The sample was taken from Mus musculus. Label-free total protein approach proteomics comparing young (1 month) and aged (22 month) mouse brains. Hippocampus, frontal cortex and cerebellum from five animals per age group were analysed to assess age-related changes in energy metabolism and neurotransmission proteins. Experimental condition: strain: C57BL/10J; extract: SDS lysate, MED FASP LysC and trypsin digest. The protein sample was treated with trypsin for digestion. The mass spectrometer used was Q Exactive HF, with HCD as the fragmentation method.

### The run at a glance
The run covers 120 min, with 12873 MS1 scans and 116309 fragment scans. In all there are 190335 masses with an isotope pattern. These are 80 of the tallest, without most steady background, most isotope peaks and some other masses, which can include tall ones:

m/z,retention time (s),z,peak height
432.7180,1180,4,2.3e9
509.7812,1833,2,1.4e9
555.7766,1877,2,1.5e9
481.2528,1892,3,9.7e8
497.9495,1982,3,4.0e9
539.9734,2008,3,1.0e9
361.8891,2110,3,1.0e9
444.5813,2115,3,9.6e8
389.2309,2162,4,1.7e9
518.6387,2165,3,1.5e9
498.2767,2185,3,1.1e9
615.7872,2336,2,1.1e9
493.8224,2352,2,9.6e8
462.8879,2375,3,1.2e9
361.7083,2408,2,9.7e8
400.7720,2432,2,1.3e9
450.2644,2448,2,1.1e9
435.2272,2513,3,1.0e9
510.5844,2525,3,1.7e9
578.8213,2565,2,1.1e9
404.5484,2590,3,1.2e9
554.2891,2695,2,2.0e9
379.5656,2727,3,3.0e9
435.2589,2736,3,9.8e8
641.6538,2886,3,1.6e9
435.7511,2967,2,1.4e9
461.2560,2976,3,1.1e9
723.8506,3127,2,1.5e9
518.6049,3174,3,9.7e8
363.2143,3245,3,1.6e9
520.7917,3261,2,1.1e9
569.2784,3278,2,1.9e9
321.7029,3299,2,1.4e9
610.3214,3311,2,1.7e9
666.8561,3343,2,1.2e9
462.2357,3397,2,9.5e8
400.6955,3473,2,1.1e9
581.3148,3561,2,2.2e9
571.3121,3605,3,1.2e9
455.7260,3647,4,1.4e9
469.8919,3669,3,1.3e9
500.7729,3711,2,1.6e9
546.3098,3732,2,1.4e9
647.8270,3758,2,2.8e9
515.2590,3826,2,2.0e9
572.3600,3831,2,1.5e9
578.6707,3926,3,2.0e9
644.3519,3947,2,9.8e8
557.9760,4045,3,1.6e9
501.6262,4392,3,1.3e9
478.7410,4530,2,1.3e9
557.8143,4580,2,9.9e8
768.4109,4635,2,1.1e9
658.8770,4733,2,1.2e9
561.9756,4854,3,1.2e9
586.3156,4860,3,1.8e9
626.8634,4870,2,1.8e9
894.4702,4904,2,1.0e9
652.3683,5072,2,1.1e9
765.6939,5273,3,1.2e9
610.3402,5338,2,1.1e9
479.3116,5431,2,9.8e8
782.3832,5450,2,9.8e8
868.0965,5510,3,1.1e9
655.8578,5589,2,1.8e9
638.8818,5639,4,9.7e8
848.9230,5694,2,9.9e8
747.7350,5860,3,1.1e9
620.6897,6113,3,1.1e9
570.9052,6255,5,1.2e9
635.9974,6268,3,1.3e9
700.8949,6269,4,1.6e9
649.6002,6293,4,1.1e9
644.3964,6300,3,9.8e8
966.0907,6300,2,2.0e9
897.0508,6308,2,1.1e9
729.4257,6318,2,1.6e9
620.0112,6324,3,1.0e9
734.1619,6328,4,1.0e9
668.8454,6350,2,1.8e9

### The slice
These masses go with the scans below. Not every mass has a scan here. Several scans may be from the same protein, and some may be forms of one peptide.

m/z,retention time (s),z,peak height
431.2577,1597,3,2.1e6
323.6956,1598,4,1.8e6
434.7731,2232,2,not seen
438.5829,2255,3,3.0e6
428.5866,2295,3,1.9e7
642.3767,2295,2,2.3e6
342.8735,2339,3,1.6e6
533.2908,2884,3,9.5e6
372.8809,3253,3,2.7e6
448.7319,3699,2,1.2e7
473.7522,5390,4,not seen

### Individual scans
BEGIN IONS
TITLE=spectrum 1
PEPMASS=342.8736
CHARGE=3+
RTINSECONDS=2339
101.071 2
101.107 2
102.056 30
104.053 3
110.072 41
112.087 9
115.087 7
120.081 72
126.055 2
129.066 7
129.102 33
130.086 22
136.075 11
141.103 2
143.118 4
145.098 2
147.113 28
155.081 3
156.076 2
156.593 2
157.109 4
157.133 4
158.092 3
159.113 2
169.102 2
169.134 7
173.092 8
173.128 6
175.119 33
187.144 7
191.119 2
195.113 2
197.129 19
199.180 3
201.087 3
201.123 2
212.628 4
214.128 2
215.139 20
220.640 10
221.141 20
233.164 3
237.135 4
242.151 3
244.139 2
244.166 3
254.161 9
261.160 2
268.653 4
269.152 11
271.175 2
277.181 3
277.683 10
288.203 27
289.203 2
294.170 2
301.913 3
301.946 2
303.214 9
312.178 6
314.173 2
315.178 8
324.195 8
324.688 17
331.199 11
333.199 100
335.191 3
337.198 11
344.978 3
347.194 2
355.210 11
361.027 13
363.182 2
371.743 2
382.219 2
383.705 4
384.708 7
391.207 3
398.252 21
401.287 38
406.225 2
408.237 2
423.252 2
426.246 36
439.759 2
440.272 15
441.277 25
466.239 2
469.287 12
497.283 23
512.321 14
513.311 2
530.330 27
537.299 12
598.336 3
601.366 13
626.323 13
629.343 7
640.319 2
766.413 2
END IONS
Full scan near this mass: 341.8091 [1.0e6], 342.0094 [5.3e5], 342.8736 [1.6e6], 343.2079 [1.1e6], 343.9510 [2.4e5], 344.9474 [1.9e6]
Sequence: RPTAAELLR 99%
Interpreted peaks:
| m/z | ion |
|---|---|
| 102.056 | imm. E |
| 112.087 | imm. R-NH3 |
| 157.109 | y1-H2O |
| 158.092 | y1-NH3 |
| 169.102 | b3-H2O^2+ |
| 175.119 | y1 |
| 237.135 | b2-NH3 |
| 254.161 | b2 |
| 271.175 | y2-NH3 |
| 288.203 | y2 |
| 314.173 | int AEL |
| 337.198 | p-NH3^3+ |
| 355.210 | b3 |
| 398.252 | a4 |
| 401.287 | y3 |
| 408.237 | b4-H2O |
| 426.246 | b4 |
| 469.287 | a5 |
| 497.283 | b5 |
| 512.321 | y4-H2O |
| 530.330 | y4 |
| 601.366 | y5 |
| 626.323 | b6 |

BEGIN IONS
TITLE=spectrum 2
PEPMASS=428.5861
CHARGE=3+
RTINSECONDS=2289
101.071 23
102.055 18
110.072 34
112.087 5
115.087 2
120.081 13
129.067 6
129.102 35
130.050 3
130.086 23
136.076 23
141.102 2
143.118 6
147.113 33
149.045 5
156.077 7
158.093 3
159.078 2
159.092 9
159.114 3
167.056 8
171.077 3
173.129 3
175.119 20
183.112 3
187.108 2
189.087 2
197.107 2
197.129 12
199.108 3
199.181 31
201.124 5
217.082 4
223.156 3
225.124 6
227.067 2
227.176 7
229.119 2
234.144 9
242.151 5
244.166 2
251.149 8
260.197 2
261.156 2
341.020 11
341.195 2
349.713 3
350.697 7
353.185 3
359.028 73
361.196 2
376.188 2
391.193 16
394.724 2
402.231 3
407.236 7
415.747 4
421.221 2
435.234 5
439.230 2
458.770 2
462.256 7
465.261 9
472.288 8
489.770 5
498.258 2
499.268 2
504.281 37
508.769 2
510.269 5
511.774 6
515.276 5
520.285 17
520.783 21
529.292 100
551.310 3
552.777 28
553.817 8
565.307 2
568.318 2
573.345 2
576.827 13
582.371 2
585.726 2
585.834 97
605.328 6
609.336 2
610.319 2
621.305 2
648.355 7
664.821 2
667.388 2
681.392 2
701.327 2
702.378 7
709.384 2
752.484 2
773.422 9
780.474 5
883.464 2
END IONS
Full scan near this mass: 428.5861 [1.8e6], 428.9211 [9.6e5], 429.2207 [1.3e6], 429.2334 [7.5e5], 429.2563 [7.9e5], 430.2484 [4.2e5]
Sequence: ILQRAPTISER 99%
Interpreted peaks:
| m/z | ion |
|---|---|
| 101.071 | imm. Q |
| 102.055 | imm. E |
| 112.087 | imm. R-NH3 |
| 158.093 | y1-NH3 |
| 173.129 | int IS-CO |
| 175.119 | y1 |
| 183.112 | int IS-H2O |
| 189.087 | int SE-CO |
| 199.108 | int PT |
| 199.181 | a2 |
| 201.124 | int IS |
| 217.082 | int SE |
| 227.176 | b2 |
| 242.151 | int LQ |
| 391.193 | y3 |
| 465.261 | y8^2+ |
| 504.281 | y4 |
| 520.285 | y9-H2O^2+ |
| 520.783 | y9-NH3^2+ |
| 529.292 | y9^2+ |
| 576.827 | y10-H2O^2+ |
| 582.371 | b5 |
| 585.834 | y10^2+ |
| 605.328 | y5 |
| 702.378 | y6 |
| 773.422 | y7 |
| 780.474 | b7 |

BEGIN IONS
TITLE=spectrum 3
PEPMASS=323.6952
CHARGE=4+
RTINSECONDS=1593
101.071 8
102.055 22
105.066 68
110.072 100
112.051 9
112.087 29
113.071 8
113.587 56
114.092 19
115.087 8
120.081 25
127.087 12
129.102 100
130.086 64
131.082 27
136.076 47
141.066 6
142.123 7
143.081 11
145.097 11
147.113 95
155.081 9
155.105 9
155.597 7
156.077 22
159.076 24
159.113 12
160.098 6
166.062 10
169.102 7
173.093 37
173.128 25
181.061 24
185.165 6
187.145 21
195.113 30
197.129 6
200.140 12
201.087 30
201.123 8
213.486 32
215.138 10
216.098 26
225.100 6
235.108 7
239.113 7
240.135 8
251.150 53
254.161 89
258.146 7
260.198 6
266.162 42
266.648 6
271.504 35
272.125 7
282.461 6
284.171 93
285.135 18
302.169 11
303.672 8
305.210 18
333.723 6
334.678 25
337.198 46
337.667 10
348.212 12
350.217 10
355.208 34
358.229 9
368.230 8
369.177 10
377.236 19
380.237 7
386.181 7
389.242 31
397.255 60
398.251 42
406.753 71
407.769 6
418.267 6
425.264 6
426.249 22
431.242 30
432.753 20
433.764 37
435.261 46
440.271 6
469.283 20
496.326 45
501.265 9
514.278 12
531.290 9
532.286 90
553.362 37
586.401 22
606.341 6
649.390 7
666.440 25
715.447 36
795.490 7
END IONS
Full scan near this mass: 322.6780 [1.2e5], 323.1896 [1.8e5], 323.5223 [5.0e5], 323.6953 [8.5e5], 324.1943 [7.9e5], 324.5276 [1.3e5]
Relative to scan 1, the neutral mass is about 265.15 Da heavier. Shared peaks include scan 1's b2, b3 and b4. Moved by the same mass: scan 1's y1 to 440.271 (y3 here), y2 to 553.362 (y4 here), y3 to 666.440 (y5 here), y4 to 795.490 (y6 here).
Sequence: RPTAAELLRHK 99%
Interpreted peaks:
| m/z | ion |
|---|---|
| 102.055 | imm. E |
| 110.072 | imm. H |
| 112.087 | imm. R-NH3 |
| 129.102 | y1-H2O |
| 130.086 | y1-NH3 |
| 147.113 | y1 |
| 169.102 | b3-H2O^2+ |
| 254.161 | b2 |
| 266.162 | y2-H2O |
| 272.125 | int AAE |
| 284.171 | y2 |
| 333.723 | y5^2+ |
| 337.198 | b3-H2O |
| 355.208 | b3 |
| 389.242 | y6-H2O^2+ |
| 398.251 | y6^2+ |
| 426.249 | b4 |
| 433.764 | y7^2+ |
| 440.271 | y3 |
| 469.283 | y8^2+ |
| 553.362 | y4 |
| 666.440 | y5 |
| 795.490 | y6 |

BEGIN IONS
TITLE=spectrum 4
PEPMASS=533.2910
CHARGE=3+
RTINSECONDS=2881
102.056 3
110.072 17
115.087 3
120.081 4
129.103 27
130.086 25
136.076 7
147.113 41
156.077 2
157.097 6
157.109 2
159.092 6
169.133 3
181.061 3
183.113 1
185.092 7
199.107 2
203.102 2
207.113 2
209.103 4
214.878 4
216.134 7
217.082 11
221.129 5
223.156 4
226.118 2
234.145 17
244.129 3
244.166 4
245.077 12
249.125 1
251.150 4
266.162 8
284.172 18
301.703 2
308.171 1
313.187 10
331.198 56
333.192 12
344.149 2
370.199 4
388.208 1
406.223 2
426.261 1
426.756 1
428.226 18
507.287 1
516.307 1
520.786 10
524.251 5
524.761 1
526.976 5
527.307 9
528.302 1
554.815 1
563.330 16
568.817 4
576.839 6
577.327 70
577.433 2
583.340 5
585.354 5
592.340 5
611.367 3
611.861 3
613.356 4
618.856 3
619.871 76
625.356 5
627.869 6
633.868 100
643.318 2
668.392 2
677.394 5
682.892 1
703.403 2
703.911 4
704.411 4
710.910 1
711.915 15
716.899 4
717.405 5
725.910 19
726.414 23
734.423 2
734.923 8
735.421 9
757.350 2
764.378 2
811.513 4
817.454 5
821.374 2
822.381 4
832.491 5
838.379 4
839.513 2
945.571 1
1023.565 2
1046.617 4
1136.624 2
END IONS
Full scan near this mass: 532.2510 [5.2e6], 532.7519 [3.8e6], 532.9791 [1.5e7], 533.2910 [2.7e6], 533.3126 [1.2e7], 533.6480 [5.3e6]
Sequence: DEVAHTLTESRVLK 99%
Interpreted peaks:
| m/z | ion |
|---|---|
| 102.056 | imm. E |
| 110.072 | imm. H |
| 129.103 | y1-H2O |
| 130.086 | y1-NH3 |
| 147.113 | y1 |
| 217.082 | a2 |
| 245.077 | b2 |
| 301.703 | y5^2+ |
| 344.149 | b3 |
| 583.340 | y10-H2O^2+ |
| 592.340 | y10^2+ |
| 618.856 | y11-H2O^2+ |
| 627.869 | y11^2+ |
| 668.392 | y12-H2O^2+ |
| 677.394 | y12^2+ |
| 832.491 | y7 |
| 945.571 | y8 |
| 1046.617 | y9 |

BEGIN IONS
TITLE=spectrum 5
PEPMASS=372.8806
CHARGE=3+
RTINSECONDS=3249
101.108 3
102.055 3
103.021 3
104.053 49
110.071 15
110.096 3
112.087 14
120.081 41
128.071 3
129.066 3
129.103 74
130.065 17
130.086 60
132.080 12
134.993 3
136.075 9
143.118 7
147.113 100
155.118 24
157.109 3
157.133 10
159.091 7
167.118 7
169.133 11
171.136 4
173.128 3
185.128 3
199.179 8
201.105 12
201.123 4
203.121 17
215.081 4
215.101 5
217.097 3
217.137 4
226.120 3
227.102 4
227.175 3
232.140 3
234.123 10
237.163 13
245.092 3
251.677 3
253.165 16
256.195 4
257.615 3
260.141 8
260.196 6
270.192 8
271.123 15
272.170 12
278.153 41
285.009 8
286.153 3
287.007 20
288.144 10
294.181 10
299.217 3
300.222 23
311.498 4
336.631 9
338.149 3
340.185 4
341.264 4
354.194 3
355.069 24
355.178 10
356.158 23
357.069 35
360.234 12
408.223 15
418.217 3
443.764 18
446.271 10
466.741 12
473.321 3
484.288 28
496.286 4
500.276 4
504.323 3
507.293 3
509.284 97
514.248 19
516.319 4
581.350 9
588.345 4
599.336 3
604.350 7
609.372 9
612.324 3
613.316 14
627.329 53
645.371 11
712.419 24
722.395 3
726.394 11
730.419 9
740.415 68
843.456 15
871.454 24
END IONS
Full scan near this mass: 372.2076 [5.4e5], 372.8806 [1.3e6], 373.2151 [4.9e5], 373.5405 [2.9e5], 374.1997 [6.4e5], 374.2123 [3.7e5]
Sequence: VMRPELIMK 99%
Interpreted peaks:
| m/z | ion |
|---|---|
| 101.108 | imm. K |
| 102.055 | imm. E |
| 104.053 | imm. M |
| 112.087 | imm. R-NH3 |
| 129.103 | y1-H2O |
| 130.086 | y1-NH3 |
| 147.113 | y1 |
| 203.121 | a2 |
| 234.123 | b4-NH3^2+ |
| 278.153 | y2 |
| 340.185 | int PEL |
| 443.764 | y7^2+ |
| 496.286 | int RPEL |
| 500.276 | y8-H2O^2+ |
| 504.323 | y4 |
| 509.284 | y8^2+ |
| 514.248 | int MRPE |
| 613.316 | b5 |
| 726.394 | b6 |
| 730.419 | y6 |

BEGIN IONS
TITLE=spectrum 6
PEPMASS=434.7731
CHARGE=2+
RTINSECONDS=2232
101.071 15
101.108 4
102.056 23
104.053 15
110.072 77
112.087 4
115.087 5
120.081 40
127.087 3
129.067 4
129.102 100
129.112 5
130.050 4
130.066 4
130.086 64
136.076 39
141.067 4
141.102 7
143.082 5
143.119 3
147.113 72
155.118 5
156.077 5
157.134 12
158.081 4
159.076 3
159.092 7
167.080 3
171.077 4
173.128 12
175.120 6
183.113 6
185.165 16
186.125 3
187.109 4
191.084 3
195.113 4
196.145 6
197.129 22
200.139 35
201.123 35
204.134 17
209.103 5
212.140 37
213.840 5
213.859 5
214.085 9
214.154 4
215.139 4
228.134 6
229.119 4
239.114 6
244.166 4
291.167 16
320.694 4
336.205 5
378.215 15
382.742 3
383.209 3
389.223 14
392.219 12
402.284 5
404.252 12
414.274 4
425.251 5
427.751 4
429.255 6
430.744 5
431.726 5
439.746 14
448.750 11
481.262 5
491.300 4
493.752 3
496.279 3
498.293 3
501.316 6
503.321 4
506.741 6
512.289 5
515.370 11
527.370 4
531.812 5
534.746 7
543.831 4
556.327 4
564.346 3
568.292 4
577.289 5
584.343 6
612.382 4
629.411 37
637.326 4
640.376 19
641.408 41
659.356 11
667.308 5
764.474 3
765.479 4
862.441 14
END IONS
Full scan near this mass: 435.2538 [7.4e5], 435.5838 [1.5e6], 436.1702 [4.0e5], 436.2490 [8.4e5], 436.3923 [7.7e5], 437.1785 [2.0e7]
Sequence: unknown

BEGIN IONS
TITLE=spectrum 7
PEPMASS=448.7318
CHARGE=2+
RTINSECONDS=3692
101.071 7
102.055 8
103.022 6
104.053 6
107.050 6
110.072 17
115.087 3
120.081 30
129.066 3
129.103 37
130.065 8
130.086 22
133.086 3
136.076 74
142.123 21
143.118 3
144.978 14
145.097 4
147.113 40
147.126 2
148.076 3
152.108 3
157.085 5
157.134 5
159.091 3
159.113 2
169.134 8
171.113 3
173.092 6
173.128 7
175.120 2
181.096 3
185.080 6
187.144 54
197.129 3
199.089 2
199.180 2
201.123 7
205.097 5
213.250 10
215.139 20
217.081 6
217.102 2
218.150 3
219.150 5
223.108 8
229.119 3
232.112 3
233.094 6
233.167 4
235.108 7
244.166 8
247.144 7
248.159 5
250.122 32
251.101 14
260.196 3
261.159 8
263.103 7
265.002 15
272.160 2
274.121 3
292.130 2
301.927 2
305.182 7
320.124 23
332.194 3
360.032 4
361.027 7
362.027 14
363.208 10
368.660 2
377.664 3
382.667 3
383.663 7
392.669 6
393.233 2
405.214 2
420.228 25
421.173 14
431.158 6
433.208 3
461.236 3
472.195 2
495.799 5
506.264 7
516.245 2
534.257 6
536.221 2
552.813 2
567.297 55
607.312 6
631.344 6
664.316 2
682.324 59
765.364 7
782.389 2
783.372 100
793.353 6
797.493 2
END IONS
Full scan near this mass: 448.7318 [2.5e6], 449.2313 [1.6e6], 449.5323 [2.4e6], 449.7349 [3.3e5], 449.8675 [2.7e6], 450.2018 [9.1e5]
Sequence: ITDFGLCK 80%; or LTDFGLCK 15%
The sequence fits with Ile and with Leu.
Interpreted peaks under the best match:
| m/z | ion |
|---|---|
| 120.081 | imm. F |
| 129.103 | y1-H2O |
| 130.086 | y1-NH3 |
| 143.118 | int GL-CO |
| 147.113 | y1 |
| 171.113 | int GL |
| 187.144 | a2 |
| 197.129 | b2-H2O |
| 205.097 | int FG |
| 215.139 | b2 |
| 217.081 | int TD |
| 217.102 | int LC |
| 232.112 | y2-H2O |
| 233.094 | y2-NH3 |
| 235.108 | int DF-CO |
| 250.122 | y2 |
| 263.103 | int DF |
| 274.121 | int GLC |
| 320.124 | int DFG |
| 363.208 | y3 |
| 420.228 | y4 |
| 421.173 | int TDFG |
| 433.208 | int DFGL |
| 506.264 | a5 |
| 516.245 | b5-H2O |
| 534.257 | b5 |
| 567.297 | y5 |
| 664.316 | y6-H2O |
| 682.324 | y6 |
| 765.364 | y7-H2O |
| 783.372 | y7 |

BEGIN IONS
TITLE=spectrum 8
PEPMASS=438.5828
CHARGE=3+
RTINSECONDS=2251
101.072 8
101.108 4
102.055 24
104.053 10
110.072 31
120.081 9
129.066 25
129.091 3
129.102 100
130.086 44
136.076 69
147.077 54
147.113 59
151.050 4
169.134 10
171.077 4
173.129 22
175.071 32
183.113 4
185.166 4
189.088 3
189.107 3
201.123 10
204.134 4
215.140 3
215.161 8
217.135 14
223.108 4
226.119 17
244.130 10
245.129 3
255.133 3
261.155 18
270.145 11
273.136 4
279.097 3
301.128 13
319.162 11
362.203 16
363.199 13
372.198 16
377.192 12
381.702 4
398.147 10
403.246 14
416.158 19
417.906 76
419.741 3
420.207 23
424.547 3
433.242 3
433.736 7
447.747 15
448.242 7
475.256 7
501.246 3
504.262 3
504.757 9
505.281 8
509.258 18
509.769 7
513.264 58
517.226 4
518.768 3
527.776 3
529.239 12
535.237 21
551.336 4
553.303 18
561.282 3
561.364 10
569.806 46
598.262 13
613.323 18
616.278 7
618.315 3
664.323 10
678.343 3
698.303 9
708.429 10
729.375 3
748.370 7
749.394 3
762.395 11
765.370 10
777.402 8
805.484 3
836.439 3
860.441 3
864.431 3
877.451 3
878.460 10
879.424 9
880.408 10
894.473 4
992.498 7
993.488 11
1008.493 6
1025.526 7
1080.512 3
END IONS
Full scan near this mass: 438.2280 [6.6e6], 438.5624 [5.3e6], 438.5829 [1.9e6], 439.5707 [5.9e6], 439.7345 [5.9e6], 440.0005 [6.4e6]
Sequence: NTRHPFLTSLK 99%
Interpreted peaks:
| m/z | ion |
|---|---|
| 101.108 | imm. K |
| 110.072 | imm. H |
| 120.081 | imm. F |
| 129.102 | y1-H2O |
| 130.086 | y1-NH3 |
| 147.113 | y1 |
| 255.133 | b4^2+ |
| 372.198 | b3 |
| 377.192 | b6^2+ |
| 403.246 | y7^2+ |
| 433.736 | b7^2+ |
| 475.256 | b8-H2O^2+ |
| 509.258 | b4 |
| 518.768 | b9-H2O^2+ |
| 527.776 | b9^2+ |
| 561.364 | y5 |
| 708.429 | y6 |
| 805.484 | y7 |
Apparently also in the isolation window: HYDLSYDTGDK, 3+, precursor 438.53. Ions: b2 301.128, y3 319.162, b3 416.158, y4 420.207, b4 529.239, y5 535.237, y6 698.303

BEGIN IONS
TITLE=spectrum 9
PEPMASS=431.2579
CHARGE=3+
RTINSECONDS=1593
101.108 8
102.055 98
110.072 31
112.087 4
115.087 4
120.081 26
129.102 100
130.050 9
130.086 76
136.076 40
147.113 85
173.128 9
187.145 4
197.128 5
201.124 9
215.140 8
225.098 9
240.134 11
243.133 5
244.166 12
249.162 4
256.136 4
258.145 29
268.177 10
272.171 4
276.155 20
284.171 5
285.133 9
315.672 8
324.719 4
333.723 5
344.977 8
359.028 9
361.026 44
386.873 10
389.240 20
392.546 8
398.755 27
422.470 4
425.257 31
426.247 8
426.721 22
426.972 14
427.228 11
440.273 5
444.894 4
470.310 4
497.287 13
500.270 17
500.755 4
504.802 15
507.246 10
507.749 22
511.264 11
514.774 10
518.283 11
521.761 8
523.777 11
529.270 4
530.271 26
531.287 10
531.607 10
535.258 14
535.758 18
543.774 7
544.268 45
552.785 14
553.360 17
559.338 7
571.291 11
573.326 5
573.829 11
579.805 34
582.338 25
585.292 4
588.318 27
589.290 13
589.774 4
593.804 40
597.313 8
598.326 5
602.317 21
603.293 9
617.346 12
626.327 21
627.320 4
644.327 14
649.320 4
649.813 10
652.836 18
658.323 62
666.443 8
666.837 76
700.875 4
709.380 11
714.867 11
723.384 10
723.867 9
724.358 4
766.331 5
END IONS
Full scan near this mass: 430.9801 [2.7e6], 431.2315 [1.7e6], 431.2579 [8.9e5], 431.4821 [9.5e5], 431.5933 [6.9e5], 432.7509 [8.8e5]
Same neutral mass as scan 3, at another charge and at about the same time. Recurring here: scan 3's b4, y1, y2, y3, y4, y5 and y5^2+.
Sequence: RPTAAELLRHK 99%
Interpreted peaks:
| m/z | ion |
|---|---|
| 101.108 | imm. K |
| 102.055 | imm. E |
| 110.072 | imm. H |
| 112.087 | imm. R-NH3 |
| 129.102 | y1-H2O |
| 130.086 | y1-NH3 |
| 147.113 | y1 |
| 284.171 | y2 |
| 333.723 | y5^2+ |
| 389.240 | y6-H2O^2+ |
| 425.257 | p-H2O^3+ |
| 426.247 | b4 |
| 440.273 | y3 |
| 497.287 | b5 |
| 504.802 | b9^2+ |
| 553.360 | y4 |
| 573.326 | b10^2+ |
| 626.327 | b6 |
| 666.443 | y5 |

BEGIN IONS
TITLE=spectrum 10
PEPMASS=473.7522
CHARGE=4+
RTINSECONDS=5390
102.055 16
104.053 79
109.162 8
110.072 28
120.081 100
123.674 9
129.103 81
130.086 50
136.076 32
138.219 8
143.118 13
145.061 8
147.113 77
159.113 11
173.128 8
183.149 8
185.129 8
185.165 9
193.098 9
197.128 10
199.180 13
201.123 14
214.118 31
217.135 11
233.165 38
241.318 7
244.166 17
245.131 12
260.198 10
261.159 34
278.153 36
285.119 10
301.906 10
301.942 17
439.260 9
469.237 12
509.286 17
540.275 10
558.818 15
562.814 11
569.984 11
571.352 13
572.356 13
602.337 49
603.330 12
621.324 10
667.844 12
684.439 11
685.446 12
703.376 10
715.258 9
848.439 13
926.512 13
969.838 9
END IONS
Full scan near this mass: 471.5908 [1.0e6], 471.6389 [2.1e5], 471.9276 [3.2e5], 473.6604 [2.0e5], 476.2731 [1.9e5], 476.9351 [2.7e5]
Relative to scan 5, this peptide measures about 775.36 Da heavier. The peaks in common include scan 5's y1, y2 and y8^2+.
Sequence: SGTGIAAMSVMRPELIMK 90%
Interpreted peaks:
| m/z | ion |
|---|---|
| 102.055 | imm. E |
| 104.053 | imm. M |
| 129.103 | y1-H2O |
| 130.086 | y1-NH3 |
| 145.061 | b2 |
| 147.113 | y1 |
| 278.153 | y2 |
| 285.119 | b4-H2O |
| 469.237 | b6-H2O |
| 509.286 | y8^2+ |
| 540.275 | b7-H2O |
| 558.818 | y9^2+ |
| 602.337 | y10^2+ |
| 667.844 | y11^2+ |
| 703.376 | y12^2+ |

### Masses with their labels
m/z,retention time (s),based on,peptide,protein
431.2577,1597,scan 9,RPTAAELLRHK,Oxsr1
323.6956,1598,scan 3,RPTAAELLRHK,Oxsr1
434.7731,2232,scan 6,unknown,-
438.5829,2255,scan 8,NTRHPFLTSLK,Akt3
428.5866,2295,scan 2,ILQRAPTISER,Oxsr1
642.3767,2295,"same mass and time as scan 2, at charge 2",ILQRAPTISER,Oxsr1
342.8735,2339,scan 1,RPTAAELLR,Oxsr1
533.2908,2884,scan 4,DEVAHTLTESRVLK,Akt3
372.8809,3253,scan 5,VMRPELIMK,Atp6v0c
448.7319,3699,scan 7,ITDFGLCK (I or L uncertain),Akt3 (or a close relative)
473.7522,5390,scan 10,SGTGIAAMSVMRPELIMK,Atp6v0c

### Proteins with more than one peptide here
- Scans 1, 2, 3 and 9: 3 peptides of Serine/threonine-protein kinase OSR1 (Oxsr1, Q6P9R2). These scans cover residues 279-289 and 304-314 of its 527 residues.
- Scans 4, 7 and 8: 3 peptides of RAC-gamma serine/threonine-protein kinase (Akt3, Q9WUA6). These scans cover residues 188-212 and 287-294 of its 479 residues. 1 of the peptides could also come from a close relative.
- Scans 5 and 10: 2 peptides of V-type proton ATPase 16 kDa proteolipid subunit c (Atp6v0c, P63082). These scans cover residues 37-54 of its 155 residues.